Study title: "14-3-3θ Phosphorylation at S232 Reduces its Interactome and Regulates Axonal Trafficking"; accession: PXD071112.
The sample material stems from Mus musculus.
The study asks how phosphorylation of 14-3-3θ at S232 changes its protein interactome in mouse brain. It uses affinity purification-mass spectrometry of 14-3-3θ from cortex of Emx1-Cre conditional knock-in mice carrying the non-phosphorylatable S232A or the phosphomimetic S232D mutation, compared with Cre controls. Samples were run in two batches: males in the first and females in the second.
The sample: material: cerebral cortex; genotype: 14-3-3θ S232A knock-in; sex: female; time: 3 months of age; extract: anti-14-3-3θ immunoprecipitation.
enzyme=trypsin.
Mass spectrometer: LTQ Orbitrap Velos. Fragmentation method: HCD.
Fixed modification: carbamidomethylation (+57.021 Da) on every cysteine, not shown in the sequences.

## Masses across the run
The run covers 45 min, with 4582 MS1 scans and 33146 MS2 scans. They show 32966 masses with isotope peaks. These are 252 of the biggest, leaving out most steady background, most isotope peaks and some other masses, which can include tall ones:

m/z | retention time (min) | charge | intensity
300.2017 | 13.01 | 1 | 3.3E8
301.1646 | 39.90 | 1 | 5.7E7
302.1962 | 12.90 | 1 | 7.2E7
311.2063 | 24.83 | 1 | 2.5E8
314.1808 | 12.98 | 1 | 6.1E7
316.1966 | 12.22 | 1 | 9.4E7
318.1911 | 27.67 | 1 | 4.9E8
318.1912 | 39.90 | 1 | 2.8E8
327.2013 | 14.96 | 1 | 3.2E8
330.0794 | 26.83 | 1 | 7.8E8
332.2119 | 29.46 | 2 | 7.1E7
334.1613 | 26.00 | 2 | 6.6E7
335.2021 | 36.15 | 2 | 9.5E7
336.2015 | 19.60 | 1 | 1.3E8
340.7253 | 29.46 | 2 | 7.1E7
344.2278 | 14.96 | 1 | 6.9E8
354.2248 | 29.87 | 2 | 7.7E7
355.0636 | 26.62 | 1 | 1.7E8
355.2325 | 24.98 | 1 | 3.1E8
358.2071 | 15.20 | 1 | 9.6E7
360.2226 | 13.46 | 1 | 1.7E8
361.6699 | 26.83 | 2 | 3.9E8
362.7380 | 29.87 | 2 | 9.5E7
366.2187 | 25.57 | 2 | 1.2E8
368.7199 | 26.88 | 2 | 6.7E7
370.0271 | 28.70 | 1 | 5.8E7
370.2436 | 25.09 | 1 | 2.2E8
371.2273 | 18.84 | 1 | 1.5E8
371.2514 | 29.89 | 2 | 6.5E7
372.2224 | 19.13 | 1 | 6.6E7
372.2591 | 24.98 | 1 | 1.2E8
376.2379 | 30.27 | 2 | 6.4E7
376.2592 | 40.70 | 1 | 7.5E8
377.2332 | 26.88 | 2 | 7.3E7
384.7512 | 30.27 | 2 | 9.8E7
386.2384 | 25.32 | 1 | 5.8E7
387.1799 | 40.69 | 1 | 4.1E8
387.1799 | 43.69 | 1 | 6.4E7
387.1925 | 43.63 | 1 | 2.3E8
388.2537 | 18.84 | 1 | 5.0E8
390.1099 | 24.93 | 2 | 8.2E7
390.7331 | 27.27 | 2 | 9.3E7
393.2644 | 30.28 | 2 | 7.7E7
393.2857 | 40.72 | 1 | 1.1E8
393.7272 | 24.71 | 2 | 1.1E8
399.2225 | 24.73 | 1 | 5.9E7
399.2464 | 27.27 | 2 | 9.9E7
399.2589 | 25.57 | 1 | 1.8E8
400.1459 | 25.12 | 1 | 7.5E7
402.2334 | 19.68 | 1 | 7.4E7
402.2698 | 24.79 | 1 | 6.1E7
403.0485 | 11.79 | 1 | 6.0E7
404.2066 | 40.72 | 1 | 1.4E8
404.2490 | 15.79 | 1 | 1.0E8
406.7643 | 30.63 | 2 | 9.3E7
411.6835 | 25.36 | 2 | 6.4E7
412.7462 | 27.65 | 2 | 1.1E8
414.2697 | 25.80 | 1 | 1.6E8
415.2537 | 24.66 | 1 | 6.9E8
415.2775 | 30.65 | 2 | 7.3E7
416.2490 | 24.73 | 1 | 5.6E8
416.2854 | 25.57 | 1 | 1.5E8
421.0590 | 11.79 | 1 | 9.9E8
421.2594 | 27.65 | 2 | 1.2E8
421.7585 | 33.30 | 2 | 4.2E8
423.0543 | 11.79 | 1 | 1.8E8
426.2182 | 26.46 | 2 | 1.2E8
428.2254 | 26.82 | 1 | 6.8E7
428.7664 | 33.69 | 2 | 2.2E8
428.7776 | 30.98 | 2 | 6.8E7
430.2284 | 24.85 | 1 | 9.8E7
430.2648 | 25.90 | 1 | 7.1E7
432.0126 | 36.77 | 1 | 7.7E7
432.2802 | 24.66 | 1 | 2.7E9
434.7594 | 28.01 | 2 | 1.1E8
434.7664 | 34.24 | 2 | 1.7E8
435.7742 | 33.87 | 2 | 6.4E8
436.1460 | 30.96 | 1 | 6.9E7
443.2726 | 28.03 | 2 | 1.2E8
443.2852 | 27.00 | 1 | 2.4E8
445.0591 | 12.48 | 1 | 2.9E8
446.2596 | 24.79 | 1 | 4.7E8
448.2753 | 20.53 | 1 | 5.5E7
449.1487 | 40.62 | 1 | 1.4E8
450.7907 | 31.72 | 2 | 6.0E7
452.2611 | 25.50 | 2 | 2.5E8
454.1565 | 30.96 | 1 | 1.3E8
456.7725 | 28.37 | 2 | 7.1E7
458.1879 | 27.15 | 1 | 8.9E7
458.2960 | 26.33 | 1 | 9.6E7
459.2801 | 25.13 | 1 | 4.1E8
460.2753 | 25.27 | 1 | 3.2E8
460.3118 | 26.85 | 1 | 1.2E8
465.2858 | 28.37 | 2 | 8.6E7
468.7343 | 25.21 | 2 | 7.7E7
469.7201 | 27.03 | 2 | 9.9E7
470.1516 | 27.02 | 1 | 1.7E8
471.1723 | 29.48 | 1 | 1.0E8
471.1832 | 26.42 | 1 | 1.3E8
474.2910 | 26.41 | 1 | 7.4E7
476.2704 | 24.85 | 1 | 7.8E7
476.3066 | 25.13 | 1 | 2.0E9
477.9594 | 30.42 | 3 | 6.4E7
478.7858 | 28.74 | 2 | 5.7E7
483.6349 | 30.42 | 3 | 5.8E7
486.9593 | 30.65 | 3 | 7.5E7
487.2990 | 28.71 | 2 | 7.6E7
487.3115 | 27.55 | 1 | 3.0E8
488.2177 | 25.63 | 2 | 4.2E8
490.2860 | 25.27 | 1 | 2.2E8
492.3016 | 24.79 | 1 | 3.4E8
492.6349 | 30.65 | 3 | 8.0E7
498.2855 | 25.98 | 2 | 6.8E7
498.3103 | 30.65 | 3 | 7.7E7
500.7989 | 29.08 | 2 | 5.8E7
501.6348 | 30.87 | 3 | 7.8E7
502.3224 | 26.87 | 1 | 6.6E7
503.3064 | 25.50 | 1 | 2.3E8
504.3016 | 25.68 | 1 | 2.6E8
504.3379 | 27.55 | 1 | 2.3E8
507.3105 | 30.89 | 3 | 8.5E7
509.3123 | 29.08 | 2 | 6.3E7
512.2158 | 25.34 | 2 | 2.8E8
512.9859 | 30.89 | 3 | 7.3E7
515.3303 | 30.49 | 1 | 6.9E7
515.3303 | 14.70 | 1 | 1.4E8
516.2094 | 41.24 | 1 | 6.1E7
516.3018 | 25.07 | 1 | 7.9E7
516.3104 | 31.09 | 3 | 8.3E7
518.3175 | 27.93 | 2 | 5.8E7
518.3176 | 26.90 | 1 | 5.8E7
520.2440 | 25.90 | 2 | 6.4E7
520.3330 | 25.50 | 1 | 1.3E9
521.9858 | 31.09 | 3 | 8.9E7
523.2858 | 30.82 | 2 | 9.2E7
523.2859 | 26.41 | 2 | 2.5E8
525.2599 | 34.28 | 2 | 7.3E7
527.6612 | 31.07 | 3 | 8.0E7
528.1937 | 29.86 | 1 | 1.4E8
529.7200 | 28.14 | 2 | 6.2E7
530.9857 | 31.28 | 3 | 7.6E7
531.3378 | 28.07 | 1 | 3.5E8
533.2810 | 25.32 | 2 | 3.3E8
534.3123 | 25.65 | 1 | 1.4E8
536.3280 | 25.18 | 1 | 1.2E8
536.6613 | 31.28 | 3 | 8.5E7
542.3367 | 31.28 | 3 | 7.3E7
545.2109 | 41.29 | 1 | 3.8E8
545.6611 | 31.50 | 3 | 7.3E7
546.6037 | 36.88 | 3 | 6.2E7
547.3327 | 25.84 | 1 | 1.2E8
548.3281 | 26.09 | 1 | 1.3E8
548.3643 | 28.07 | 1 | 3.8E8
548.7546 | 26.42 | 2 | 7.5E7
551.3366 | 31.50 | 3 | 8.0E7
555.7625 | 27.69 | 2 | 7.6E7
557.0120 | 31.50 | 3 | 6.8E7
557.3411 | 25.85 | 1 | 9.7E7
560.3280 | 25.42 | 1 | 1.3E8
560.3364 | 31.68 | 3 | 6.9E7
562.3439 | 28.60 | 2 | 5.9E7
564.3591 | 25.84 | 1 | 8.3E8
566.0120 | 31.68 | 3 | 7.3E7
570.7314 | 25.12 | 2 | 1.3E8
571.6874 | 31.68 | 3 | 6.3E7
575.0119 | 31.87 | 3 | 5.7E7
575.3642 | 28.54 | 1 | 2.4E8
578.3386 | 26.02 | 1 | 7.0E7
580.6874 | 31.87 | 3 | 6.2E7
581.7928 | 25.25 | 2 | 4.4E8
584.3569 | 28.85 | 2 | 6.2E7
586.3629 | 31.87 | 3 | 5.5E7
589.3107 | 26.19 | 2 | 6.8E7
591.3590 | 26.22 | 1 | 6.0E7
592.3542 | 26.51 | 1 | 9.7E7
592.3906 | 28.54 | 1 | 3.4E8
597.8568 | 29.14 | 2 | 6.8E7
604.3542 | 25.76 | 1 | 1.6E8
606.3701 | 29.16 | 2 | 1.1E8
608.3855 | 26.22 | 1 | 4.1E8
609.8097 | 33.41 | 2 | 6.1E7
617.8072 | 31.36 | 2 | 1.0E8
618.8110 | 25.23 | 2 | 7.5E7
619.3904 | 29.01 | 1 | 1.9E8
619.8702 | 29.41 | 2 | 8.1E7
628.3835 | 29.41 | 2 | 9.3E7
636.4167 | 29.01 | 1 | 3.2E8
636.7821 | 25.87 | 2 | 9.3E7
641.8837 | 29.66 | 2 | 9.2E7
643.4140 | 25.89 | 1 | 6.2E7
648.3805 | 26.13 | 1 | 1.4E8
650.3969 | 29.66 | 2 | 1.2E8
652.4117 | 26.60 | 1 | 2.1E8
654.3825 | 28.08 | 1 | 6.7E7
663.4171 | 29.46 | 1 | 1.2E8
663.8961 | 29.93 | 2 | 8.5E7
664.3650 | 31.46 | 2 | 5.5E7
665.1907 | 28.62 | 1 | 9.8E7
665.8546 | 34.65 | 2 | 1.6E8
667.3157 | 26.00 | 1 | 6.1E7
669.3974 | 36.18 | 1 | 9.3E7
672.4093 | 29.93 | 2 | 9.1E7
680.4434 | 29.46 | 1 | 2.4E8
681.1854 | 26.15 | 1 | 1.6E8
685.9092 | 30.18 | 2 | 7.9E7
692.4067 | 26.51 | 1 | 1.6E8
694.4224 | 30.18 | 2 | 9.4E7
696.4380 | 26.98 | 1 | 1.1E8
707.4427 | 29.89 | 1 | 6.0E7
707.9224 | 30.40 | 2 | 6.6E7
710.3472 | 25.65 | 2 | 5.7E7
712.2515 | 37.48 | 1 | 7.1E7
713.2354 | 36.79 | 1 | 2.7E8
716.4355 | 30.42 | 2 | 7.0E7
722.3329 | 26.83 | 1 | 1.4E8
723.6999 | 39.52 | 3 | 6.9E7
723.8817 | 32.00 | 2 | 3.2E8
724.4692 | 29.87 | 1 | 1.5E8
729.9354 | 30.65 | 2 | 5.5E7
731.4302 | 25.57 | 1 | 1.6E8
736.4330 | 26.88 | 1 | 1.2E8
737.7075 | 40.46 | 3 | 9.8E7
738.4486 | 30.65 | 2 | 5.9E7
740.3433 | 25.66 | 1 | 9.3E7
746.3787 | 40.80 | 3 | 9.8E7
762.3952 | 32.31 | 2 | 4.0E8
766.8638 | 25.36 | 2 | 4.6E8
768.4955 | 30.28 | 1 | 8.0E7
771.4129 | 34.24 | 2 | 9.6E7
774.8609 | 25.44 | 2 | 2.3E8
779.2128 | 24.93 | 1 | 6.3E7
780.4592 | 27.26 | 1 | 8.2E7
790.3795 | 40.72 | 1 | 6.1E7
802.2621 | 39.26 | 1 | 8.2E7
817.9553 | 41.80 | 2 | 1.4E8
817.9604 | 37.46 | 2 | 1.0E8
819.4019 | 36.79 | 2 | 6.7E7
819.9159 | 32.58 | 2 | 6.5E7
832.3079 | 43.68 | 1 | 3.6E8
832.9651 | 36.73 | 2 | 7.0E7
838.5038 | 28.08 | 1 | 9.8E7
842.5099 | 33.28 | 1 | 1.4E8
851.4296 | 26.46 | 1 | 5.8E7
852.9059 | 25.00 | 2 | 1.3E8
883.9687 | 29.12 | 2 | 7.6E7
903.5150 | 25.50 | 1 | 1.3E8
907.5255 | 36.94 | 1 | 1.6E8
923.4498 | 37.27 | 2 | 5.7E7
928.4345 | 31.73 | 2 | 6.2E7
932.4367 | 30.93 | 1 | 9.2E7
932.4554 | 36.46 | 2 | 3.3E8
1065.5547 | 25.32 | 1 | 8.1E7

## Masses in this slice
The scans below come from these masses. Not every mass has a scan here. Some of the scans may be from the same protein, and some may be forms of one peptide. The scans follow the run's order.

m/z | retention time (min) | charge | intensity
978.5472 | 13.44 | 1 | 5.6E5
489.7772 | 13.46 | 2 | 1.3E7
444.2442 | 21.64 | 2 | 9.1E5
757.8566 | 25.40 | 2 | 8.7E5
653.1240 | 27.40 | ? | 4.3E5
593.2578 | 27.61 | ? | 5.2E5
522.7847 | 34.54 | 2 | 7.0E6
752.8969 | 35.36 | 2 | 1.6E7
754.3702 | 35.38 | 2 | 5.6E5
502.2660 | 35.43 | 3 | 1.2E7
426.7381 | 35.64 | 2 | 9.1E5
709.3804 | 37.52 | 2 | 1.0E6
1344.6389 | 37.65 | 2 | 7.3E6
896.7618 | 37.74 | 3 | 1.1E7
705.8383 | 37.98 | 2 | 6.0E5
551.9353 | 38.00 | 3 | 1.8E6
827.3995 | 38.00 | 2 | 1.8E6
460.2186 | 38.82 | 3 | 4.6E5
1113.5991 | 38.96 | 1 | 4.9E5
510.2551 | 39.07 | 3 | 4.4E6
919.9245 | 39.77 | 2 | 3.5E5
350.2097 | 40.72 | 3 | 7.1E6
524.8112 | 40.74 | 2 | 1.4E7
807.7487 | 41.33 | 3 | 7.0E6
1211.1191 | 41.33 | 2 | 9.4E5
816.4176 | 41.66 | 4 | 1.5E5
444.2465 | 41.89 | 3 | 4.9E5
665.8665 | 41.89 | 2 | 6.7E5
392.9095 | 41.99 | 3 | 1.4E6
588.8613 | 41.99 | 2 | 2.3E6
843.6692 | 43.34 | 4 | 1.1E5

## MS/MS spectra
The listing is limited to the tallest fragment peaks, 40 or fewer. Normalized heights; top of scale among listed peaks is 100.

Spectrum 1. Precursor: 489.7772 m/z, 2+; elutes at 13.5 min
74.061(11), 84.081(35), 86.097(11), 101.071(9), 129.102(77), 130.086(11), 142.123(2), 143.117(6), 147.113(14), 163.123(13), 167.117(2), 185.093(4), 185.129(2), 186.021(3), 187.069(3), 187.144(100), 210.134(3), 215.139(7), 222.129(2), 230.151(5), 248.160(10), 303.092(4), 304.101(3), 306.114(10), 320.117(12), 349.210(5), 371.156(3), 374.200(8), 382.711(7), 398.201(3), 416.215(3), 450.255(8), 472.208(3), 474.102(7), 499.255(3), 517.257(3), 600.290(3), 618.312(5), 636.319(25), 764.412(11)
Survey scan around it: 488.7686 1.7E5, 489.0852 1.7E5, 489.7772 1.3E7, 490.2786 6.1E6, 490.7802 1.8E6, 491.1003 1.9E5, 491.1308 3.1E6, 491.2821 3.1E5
Call: TLKGETTTK (almost certain)
From: Immunoglobulin G-binding protein G (spg, P06654, Streptococcus sp.), a common contaminant
Peak assignments: 187.144 -> a2, 129.102 -> y1-H2O, 84.081 -> imm. K-NH3, 636.319 -> y6, 147.113 -> y1, 74.061 -> a1, 86.097 -> imm. L/I, 130.086 -> y1-NH3, 764.412 -> y7, 248.160 -> y2, 450.255 -> y4, 374.200 -> y7-NH3^2, 382.711 -> y7^2, 215.139 -> b2, 349.210 -> y3, 618.312 -> y6-H2O, 230.151 -> y2-H2O, 416.215 -> int KGET

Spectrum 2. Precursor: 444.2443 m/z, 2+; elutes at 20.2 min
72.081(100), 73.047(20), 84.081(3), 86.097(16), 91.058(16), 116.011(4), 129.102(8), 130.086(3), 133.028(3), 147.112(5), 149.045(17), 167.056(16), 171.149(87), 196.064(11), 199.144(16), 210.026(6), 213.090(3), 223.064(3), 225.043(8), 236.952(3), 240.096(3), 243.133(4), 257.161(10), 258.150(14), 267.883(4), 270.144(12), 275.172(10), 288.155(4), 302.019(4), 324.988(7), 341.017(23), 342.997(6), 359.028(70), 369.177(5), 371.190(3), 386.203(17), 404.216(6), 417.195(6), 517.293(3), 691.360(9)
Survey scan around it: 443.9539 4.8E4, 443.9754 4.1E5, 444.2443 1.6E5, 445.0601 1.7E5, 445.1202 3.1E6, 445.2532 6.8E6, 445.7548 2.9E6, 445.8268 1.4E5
Call: LEQELQK (less likely); or EIQEIQK (less likely)
More than one peptide fits the precursor and some of the fragments.
Peak assignments, assuming the first: 86.097 -> imm. L/I, 257.161 -> y2-H2O, 275.172 -> y2, 129.102 -> y1-H2O, 147.112 -> y1, 243.133 -> b2, 84.081 -> imm. K-NH3, 130.086 -> y1-NH3, 371.190 -> b3, 517.293 -> y4

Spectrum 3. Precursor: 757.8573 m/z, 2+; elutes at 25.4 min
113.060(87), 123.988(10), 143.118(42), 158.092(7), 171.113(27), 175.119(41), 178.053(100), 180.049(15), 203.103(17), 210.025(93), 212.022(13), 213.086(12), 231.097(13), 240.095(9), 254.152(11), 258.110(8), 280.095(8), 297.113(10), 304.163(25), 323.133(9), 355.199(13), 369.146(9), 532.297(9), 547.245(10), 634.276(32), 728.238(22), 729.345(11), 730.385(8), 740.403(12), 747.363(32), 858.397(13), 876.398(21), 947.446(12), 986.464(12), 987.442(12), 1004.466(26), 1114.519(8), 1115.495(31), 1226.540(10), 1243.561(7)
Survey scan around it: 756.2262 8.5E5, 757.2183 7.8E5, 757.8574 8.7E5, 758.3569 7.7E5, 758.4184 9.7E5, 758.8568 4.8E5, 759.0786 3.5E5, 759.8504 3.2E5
Call: AVTE(-18.01)QGAELSNEER (more likely than not); or AVT(-18.01)EQGAELSNEER (less likely)
Localization is not certain.
From: 14-3-3 protein theta (Ywhaq, P68254)
Peak assignments, assuming the first: 143.118 -> a2, 175.119 -> y1, 634.276 -> y5, 747.363 -> y6, 1115.495 -> y10-NH3, 171.113 -> b2, 1004.466 -> y9, 304.163 -> y2, 876.398 -> y7, 858.397 -> y7-H2O, 213.086 -> int TE(-18.01), 986.464 -> y9-H2O, 947.446 -> y8, 987.442 -> y9-NH3, 254.152 -> b3-H2O, 729.345 -> y6-H2O, 547.245 -> y4, 1226.540 -> y11-NH3, 258.110 -> int GAE, 1114.519 -> y10-H2O, 1243.561 -> y11, 158.092 -> y1-NH3

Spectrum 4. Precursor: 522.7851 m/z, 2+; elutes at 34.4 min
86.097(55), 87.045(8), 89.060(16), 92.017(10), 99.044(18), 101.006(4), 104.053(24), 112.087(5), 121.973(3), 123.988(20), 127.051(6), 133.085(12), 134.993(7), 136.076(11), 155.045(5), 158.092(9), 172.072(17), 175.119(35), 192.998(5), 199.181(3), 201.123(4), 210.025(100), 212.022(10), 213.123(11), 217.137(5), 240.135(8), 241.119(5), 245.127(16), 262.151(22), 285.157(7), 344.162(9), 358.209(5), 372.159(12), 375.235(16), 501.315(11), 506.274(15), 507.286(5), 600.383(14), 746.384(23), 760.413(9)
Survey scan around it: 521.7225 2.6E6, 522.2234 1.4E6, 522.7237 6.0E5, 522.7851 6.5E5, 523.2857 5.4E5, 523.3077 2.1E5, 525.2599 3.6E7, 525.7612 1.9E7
Call: GNLCVNLVR (almost certain)
From: Complement C1q subcomponent subunit B (C1qb, P14106)
Peak assignments: 86.097 -> imm. L/I, 175.119 -> y1, 172.072 -> b2, 600.383 -> y5, 501.315 -> y4, 158.092 -> y1-NH3, 760.413 -> y6, 285.157 -> b3, 155.045 -> b2-NH3, 112.087 -> imm. R-NH3

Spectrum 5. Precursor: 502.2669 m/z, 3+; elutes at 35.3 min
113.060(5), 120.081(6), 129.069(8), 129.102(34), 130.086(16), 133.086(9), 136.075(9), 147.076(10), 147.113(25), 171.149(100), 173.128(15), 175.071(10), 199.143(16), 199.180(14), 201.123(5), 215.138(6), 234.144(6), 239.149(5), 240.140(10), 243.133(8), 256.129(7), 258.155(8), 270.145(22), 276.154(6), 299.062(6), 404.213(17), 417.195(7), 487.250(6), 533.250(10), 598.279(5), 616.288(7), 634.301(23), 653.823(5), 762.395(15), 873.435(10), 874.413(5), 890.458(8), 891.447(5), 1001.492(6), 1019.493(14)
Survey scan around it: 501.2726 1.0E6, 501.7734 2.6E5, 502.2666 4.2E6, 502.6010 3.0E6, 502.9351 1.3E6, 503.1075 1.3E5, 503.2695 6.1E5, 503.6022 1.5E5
Call: VVSSIEQKTEGAEK (almost certain)
From: 14-3-3 protein zeta/delta (Ywhaz, P63101)
Peak assignments: 171.149 -> a2, 129.102 -> y1-H2O, 147.113 -> y1, 634.301 -> y6, 404.213 -> y4, 199.143 -> b2, 130.086 -> y1-NH3, 762.395 -> y7, 173.128 -> int SI-CO, 1019.493 -> y9, 873.435 -> y8-NH3, 175.071 -> int SS, 533.250 -> y5, 147.076 -> int SS-CO, 243.133 -> int IE, 890.458 -> y8, 616.288 -> y6-H2O, 417.195 -> int SSIE, 487.250 -> int EQKT, 276.154 -> y2, 215.138 -> int IE-CO, 1001.492 -> y9-H2O, 653.823 -> y12^2, 201.123 -> int SI

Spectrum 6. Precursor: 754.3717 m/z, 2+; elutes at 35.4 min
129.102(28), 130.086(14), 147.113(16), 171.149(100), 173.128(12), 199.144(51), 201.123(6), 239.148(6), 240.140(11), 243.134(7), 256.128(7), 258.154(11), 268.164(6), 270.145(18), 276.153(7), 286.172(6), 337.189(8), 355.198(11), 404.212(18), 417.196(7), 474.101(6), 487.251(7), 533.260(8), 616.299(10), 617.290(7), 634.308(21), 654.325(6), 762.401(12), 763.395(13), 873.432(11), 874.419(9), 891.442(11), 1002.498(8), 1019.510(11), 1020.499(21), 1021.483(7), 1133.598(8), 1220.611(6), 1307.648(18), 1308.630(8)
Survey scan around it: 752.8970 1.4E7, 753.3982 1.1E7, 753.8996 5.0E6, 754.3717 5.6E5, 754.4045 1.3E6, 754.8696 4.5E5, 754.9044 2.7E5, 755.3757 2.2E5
Call: LSSRVAEWDSTEK (about even); or LSGVMTM(+15.99)TCPAPVK (less likely)
More than one peptide fits the precursor and some of the fragments.
From: Rho guanine nucleotide exchange factor 10-like protein (Arhgef10l, A2AWP8), if the peptide is right
Peak assignments, assuming the first: 129.102 -> y1-H2O, 270.145 -> b3-H2O, 1307.648 -> y11, 147.113 -> y1, 130.086 -> y1-NH3, 173.128 -> a2, 276.153 -> y2, 1220.611 -> y10, 654.325 -> y11^2, 201.123 -> b2

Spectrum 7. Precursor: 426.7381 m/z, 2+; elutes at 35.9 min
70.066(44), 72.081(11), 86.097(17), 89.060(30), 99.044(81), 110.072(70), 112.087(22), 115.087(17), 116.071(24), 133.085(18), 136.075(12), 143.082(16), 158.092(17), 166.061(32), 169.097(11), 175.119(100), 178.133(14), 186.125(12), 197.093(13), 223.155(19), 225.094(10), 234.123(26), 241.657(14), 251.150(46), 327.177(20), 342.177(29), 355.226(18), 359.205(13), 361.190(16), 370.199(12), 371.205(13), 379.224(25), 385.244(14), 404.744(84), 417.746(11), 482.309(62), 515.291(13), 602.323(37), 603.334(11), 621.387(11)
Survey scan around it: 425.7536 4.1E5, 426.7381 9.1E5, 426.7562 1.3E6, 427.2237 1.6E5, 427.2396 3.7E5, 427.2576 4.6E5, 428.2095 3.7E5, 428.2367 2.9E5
Call: LHSGVPSR (almost certain)
From: a variant or close relative of Igk protein (Igk, Q58EU8)
Peak assignments: 175.119 -> y1, 110.072 -> imm. H, 251.150 -> b2, 70.066 -> imm. P, 602.323 -> y6, 342.177 -> y3-NH3, 112.087 -> imm. R-NH3, 223.155 -> a2, 158.092 -> y1-NH3, 86.097 -> imm. L/I, 361.190 -> y7-H2O^2, 359.205 -> y3, 515.291 -> y5, 370.199 -> y7^2, 72.081 -> imm. V

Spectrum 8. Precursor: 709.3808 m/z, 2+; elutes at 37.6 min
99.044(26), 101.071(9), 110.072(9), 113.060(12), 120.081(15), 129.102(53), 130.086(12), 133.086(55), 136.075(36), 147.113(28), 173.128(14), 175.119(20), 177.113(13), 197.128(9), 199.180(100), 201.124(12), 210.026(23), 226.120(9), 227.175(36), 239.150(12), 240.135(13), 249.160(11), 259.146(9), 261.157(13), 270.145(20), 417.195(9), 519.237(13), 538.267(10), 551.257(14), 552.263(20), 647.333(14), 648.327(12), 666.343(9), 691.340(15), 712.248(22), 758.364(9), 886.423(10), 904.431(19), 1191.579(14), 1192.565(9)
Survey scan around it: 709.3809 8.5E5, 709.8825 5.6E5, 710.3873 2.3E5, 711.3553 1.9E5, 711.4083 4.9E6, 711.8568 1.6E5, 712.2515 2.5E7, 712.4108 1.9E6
Call: IISSIEQKEENK (almost certain)
From: 14-3-3 protein epsilon (Ywhae, P62259)
Peak assignments: 199.180 -> a2, 129.102 -> y1-H2O, 227.175 -> b2, 147.113 -> y1, 904.431 -> y7, 647.333 -> y5, 1191.579 -> y10, 261.157 -> y2, 519.237 -> y4, 130.086 -> y1-NH3, 886.423 -> y7-H2O, 758.364 -> y6-NH3, 417.195 -> int SSIE, 101.071 -> imm. Q

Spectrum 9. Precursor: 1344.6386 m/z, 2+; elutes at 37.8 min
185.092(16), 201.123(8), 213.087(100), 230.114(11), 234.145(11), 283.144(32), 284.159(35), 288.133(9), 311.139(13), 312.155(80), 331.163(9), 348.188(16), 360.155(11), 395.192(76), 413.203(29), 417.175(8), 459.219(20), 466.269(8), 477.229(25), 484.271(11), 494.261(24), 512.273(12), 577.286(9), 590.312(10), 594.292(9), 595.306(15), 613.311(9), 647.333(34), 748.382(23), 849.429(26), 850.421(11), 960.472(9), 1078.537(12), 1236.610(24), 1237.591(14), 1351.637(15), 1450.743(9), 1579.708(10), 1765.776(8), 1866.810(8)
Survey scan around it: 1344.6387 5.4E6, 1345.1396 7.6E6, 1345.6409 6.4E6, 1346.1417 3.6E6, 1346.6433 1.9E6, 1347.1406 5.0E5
Call: YFPDVTVTWEVDGTTQTTGIENSK (highly likely)
Peak assignments: 312.155 -> int PDV, 647.333 -> y6, 283.144 -> a2, 413.203 -> int PDVT, 849.429 -> y8, 477.229 -> y4, 1236.610 -> y12, 748.382 -> y7, 459.219 -> y4-H2O, 348.188 -> y3, 1351.637 -> y13, 311.139 -> b2, 512.273 -> int PDVTV, 1078.537 -> y10, 234.145 -> y2, 360.155 -> int FPD, 590.312 -> y5, 331.163 -> y3-NH3, 960.472 -> y9-NH3, 417.175 -> int TWE

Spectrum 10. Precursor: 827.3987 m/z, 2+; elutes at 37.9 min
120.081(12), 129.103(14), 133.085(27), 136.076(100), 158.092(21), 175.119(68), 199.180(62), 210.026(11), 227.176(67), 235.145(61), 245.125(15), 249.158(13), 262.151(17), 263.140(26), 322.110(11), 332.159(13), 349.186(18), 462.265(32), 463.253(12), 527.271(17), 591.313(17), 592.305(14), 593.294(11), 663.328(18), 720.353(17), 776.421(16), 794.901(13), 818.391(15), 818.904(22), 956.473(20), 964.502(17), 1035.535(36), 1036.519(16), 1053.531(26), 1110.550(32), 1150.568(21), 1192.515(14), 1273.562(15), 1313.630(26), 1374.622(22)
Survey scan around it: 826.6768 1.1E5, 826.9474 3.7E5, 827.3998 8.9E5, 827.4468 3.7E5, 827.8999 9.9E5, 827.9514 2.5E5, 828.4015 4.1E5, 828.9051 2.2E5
Call: VYTM(+31.99)GPPREELSSR (highly likely)
Peak assignments: 136.076 -> imm. Y, 175.119 -> y1, 235.145 -> a2, 462.265 -> y4, 1110.550 -> y10-NH3, 263.140 -> b2, 1053.531 -> y9-NH3, 1374.622 -> b12-H2O, 158.092 -> y1-NH3, 956.473 -> y8-NH3, 349.186 -> y3, 591.313 -> y5, 262.151 -> y2, 527.271 -> y9-NH3^2, 720.353 -> y6, 245.125 -> b2-H2O, 1273.562 -> y11-NH3, 818.391 -> p-H2O^2, 1192.515 -> b10, 332.159 -> y3-NH3

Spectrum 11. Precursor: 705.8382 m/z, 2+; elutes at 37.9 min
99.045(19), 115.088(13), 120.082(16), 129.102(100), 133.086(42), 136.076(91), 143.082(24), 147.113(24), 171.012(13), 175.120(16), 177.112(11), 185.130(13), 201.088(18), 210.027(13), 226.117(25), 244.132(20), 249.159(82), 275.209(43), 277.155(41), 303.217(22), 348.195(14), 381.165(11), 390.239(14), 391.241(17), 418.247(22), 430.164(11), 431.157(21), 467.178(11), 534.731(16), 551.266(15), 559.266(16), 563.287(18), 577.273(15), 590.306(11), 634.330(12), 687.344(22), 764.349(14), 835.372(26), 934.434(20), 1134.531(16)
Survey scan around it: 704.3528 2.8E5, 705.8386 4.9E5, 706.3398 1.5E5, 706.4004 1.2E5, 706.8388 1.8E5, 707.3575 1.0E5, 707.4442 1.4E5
Call: no confident match

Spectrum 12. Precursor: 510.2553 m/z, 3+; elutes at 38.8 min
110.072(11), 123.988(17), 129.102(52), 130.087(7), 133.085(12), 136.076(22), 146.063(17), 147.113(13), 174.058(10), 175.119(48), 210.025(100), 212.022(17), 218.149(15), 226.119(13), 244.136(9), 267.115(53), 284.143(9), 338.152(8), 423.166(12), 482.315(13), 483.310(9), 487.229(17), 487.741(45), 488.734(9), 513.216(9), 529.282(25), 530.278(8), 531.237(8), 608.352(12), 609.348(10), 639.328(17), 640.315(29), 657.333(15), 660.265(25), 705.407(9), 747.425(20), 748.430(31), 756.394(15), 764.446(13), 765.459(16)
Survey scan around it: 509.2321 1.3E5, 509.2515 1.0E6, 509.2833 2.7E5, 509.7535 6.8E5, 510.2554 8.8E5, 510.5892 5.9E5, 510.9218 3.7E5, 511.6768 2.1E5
Call: no peptide assigned

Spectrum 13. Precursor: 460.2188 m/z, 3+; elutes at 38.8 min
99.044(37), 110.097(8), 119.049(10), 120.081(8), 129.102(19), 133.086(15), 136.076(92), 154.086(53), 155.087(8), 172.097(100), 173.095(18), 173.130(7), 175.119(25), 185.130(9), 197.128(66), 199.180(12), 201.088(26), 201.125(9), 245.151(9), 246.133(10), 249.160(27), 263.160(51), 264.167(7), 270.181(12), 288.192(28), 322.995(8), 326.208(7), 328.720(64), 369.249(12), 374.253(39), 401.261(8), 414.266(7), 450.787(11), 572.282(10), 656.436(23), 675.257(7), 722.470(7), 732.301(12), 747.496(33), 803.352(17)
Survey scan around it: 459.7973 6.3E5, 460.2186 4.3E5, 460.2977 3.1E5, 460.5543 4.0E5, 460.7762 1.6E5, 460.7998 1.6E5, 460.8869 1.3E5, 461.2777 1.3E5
Call: YLAEVACGD(-18.01)DRK (less likely); or YLAEVACGDD(-18.01)RK (less likely)
Localization is not certain.
From: 14-3-3 protein theta (Ywhaq, P68254), if the peptide is right
Peak assignments, assuming the first: 136.076 -> imm. Y, 249.160 -> a2, 129.102 -> y1-H2O, 803.352 -> y7, 732.301 -> y6, 572.282 -> y5

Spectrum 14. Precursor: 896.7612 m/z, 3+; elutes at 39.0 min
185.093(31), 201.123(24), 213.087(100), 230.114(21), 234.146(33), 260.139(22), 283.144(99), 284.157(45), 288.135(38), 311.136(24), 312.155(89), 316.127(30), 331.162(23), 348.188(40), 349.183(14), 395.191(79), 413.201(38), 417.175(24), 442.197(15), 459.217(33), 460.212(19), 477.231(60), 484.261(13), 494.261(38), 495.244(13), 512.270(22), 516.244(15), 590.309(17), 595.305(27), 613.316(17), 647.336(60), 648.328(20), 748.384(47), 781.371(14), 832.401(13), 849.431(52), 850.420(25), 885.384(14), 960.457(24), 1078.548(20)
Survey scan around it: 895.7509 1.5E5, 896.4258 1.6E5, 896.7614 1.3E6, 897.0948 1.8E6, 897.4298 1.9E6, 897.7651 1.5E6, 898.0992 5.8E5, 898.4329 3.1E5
The same neutral mass as scan 9, in a different charge state. The peaks in common include scan 9's y2, y3, y4, y5, y6, y7, y8 and y10.
Call: YFPDVTVTWEVDGTTQTTGIENSK (highly likely)
Peak assignments: 213.087 -> int PD, 283.144 -> a2, 312.155 -> int PDV, 477.231 -> y4, 647.336 -> y6, 849.431 -> y8, 748.384 -> y7, 348.188 -> y3, 288.135 -> int TW, 413.201 -> int PDVT, 234.146 -> y2, 459.217 -> y4-H2O, 185.093 -> int PD-CO, 316.127 -> int WE, 311.136 -> b2, 417.175 -> int TWE, 960.457 -> y9-NH3, 201.123 -> int VT, 331.162 -> y3-NH3, 512.270 -> int PDVTV, 260.139 -> int TW-CO, 230.114 -> y4-H2O^2, 1078.548 -> y10, 590.309 -> y5, 613.316 -> int PDVTVT, 516.244 -> int VTWE, 781.371 -> y15-H2O^2, 832.401 -> y8-NH3

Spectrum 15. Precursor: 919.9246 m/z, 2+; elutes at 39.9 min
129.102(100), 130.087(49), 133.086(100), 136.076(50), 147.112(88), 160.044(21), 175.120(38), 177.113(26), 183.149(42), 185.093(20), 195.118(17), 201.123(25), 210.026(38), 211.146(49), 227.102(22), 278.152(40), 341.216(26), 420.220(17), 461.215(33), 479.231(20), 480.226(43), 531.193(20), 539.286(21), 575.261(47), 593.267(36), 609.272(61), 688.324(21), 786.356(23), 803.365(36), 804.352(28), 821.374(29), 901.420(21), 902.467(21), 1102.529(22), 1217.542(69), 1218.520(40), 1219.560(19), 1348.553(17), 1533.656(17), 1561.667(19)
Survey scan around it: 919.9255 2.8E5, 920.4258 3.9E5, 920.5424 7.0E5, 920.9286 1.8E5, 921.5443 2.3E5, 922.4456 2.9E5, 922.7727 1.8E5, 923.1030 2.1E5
Call: (+26.02)-LAEQAERYDDMAAAMK (less likely)
From: 14-3-3 protein beta/alpha (Ywhab, Q9CQV8) (or a close relative), if the peptide is right
Peak assignments: 129.102 -> y1-H2O, 147.112 -> y1, 1217.542 -> b10, 609.272 -> b10^2, 136.076 -> imm. Y, 211.146 -> b2, 130.087 -> y1-NH3, 183.149 -> a2, 278.152 -> y2, 1102.529 -> b9, 539.286 -> b5, 1561.667 -> b14, 420.220 -> y4

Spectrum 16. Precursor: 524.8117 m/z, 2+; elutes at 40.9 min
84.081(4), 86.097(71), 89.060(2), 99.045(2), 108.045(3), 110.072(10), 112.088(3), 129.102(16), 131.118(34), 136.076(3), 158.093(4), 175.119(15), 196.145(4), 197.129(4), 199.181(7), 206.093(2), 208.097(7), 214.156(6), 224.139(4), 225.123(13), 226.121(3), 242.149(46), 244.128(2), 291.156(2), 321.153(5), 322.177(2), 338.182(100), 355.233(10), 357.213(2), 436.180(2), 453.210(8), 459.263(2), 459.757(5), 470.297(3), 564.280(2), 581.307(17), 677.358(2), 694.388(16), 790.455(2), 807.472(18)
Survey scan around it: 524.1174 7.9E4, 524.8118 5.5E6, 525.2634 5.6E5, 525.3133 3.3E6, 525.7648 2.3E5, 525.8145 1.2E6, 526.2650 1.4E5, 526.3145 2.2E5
Call: LQLIKDYR (almost certain)
From: 14-3-3 protein theta (Ywhaq, P68254)
Peak assignments: 338.182 -> y2, 86.097 -> imm. L/I, 242.149 -> b2, 807.472 -> y6, 581.307 -> y4, 694.388 -> y5, 175.119 -> y1, 225.123 -> b2-NH3, 355.233 -> b3, 453.210 -> y3, 214.156 -> a2, 321.153 -> y2-NH3, 459.757 -> y7-NH3^2, 84.081 -> imm. K-NH3, 158.093 -> y1-NH3, 224.139 -> b2-H2O, 470.297 -> int LIKD, 136.076 -> imm. Y, 112.088 -> imm. R-NH3, 459.263 -> y7-H2O^2, 564.280 -> y4-NH3, 357.213 -> int IKD, 436.180 -> y3-NH3, 244.128 -> int KD, 291.156 -> y4^2, 677.358 -> y5-NH3

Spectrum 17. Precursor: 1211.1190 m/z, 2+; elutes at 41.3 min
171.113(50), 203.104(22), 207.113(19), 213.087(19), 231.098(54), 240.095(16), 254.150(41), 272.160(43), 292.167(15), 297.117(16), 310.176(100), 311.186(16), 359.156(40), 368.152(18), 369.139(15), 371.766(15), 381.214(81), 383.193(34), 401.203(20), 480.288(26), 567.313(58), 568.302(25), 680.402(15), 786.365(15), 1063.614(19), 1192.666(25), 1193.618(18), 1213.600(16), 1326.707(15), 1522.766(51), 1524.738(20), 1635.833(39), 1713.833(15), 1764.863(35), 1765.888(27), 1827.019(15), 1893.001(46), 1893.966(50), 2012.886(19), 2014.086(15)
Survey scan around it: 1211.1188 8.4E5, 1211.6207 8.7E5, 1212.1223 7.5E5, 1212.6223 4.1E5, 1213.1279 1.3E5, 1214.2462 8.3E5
Call: AVTEQGAELSNEERNLLSVAYK (almost certain)
From: 14-3-3 protein theta (Ywhaq, P68254)
Peak assignments: 310.176 -> y2, 381.214 -> y3, 567.313 -> y5, 231.098 -> int TE, 1522.766 -> y13, 171.113 -> b2, 272.160 -> b3, 254.150 -> b3-H2O, 359.156 -> int TEQ, 383.193 -> b4-H2O, 480.288 -> y4, 1192.666 -> y10, 203.104 -> int TE-CO, 401.203 -> b4, 213.087 -> int TE-H2O, 1063.614 -> y9, 292.167 -> y2-H2O, 680.402 -> y6, 786.365 -> b8

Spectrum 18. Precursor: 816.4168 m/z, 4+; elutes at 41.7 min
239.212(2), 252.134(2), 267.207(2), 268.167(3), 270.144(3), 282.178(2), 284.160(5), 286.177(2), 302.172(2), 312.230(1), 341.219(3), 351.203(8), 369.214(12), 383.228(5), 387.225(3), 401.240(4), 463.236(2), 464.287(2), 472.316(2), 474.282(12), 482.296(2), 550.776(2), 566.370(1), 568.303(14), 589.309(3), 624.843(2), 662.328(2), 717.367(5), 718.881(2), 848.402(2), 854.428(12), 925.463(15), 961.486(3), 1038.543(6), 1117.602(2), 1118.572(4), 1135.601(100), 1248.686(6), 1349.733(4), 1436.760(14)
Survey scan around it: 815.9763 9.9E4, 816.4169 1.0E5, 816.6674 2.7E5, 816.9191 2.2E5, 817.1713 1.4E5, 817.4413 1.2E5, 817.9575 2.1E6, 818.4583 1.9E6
Call: unidentified

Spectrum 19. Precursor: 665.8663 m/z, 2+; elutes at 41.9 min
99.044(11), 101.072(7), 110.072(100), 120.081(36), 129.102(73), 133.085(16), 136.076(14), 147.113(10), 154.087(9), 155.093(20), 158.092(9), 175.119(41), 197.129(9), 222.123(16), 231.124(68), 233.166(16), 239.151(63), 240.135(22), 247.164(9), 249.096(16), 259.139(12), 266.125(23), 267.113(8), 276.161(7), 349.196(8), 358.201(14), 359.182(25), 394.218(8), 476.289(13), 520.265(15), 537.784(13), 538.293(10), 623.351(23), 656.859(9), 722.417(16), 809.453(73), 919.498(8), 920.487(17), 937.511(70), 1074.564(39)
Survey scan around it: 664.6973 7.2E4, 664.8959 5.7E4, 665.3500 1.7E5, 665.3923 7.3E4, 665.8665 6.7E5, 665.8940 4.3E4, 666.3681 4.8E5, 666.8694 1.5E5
Call: QKHQSVFTVTR (almost certain)
From: Complement C1q subcomponent subunit C (C1qc, Q02105)
Peak assignments: 110.072 -> imm. H, 809.453 -> y7, 937.511 -> y8, 239.151 -> b2-H2O, 175.119 -> y1, 1074.564 -> y9, 120.081 -> imm. F, 266.125 -> int HQ, 623.351 -> y5, 240.135 -> b2-NH3, 920.487 -> y8-NH3, 722.417 -> y6, 358.201 -> y3-NH3, 476.289 -> y4, 537.784 -> y9^2, 259.139 -> y2-NH3, 656.859 -> p-H2O^2, 158.092 -> y1-NH3, 394.218 -> b3, 919.498 -> y8-H2O, 101.072 -> a1, 276.161 -> y2

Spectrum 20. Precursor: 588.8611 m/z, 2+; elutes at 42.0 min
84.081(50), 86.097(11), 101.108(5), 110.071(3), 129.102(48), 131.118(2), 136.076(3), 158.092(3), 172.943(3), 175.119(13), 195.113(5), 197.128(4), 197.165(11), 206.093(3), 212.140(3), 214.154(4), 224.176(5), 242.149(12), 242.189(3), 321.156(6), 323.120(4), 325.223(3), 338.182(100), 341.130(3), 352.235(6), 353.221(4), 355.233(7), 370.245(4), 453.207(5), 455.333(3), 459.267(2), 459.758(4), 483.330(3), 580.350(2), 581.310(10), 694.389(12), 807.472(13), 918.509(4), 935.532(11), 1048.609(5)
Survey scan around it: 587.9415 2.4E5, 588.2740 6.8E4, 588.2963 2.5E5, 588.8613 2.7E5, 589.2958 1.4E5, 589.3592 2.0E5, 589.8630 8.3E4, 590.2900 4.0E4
Relative to scan 16, this peptide measures about 128.10 Da heavier. Recurring here: that scan's y1, y2, y3, y4, y5 and y6. Moved by the same mass: that scan's b2 to 370.245 (b3 here), b3 to 483.330 (b4 here).
Call: KLQLIKDYR (almost certain)
From: 14-3-3 protein theta (Ywhaq, P68254)
Peak assignments: 338.182 -> y2, 84.081 -> imm. K-NH3, 807.472 -> y6, 175.119 -> y1, 694.389 -> y5, 242.149 -> int LQ, 86.097 -> imm. L/I, 935.532 -> y7, 581.310 -> y4, 355.233 -> int LQL, 352.235 -> b3-H2O, 321.156 -> y2-NH3, 1048.609 -> y8, 101.108 -> a1, 224.176 -> b2-H2O, 453.207 -> y3, 918.509 -> y7-NH3, 459.758 -> y7-NH3^2, 353.221 -> b3-NH3, 214.154 -> int LQ-CO, 370.245 -> b3, 136.076 -> imm. Y, 483.330 -> b4, 242.189 -> b2, 455.333 -> a4, 158.092 -> y1-NH3, 580.350 -> p-NH3^2, 459.267 -> y7-H2O^2

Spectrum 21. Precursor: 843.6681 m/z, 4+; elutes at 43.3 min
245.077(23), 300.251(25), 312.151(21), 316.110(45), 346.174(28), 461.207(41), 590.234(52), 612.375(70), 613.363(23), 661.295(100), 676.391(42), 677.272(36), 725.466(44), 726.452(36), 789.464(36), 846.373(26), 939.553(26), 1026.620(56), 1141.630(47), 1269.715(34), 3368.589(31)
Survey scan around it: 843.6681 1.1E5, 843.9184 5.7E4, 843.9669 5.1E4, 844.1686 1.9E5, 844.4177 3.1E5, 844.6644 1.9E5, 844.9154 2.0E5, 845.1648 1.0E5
Call: (+26.02)-TAFDEAIAELDTLNEESYKDSTLIM(+15.99)QLLR (about even)
From: 14-3-3 protein beta/alpha (Ywhab, Q9CQV8), if the peptide is right
Peak assignments: 661.295 -> b6, 590.234 -> b5, 725.466 -> y6-CH4SO, 676.391 -> y5, 461.207 -> b4, 789.464 -> y6, 346.174 -> b3

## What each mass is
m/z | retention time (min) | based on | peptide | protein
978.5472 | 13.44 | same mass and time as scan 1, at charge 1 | TLKGETTTK | spg of Streptococcus sp., a contaminant
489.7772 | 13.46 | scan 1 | TLKGETTTK | spg of Streptococcus sp., a contaminant
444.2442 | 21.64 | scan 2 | LEQELQK (only a guess) | -
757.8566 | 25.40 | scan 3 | AVTE(-18.01)QGAELSNEER (site uncertain) | Ywhaq
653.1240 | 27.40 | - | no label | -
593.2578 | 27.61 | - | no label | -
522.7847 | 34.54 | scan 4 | GNLCVNLVR | C1qb
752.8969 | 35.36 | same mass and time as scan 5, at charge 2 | VVSSIEQKTEGAEK | Ywhaz
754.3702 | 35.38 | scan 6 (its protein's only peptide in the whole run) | LSSRVAEWDSTEK (uncertain) | Arhgef10l, if the peptide is right (rests on one peptide)
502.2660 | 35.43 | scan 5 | VVSSIEQKTEGAEK | Ywhaz
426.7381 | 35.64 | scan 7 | LHSGVPSR | a variant or close relative of Igk
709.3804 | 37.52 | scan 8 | IISSIEQKEENK | Ywhae
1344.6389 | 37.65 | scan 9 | YFPDVTVTWEVDGTTQTTGIENSK | -
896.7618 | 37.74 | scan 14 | YFPDVTVTWEVDGTTQTTGIENSK | -
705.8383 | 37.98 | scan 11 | no label | -
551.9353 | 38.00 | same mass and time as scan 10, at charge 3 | VYTM(+31.99)GPPREELSSR | -
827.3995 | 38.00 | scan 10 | VYTM(+31.99)GPPREELSSR | -
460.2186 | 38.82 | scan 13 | YLAEVACGD(-18.01)DRK (only a guess) | Ywhaq, if the peptide is right
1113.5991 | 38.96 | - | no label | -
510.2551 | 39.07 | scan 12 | no label | -
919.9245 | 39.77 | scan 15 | (+26.02)-LAEQAERYDDMAAAMK (only a guess) | Ywhab (or a close relative), if the peptide is right
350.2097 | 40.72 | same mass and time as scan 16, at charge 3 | LQLIKDYR | Ywhaq
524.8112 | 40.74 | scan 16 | LQLIKDYR | Ywhaq
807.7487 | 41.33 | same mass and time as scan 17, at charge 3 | AVTEQGAELSNEERNLLSVAYK | Ywhaq
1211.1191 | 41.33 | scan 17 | AVTEQGAELSNEERNLLSVAYK | Ywhaq
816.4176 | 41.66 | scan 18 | no label | -
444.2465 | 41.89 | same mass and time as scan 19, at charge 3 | QKHQSVFTVTR | C1qc
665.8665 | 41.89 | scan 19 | QKHQSVFTVTR | C1qc
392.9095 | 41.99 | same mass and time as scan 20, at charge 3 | KLQLIKDYR | Ywhaq
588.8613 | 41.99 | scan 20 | KLQLIKDYR | Ywhaq
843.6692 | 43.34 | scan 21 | (+26.02)-TAFDEAIAELDTLNEESYKDSTLIM(+15.99)QLLR (only a guess) | Ywhab, if the peptide is right

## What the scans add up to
- Scans 3, 16, 17 and 20: 4 peptides of 14-3-3 protein theta (Ywhaq, P68254). These scans cover residues 28-49 and 75-83 of its 245 residues. Scan 13 may belong here too.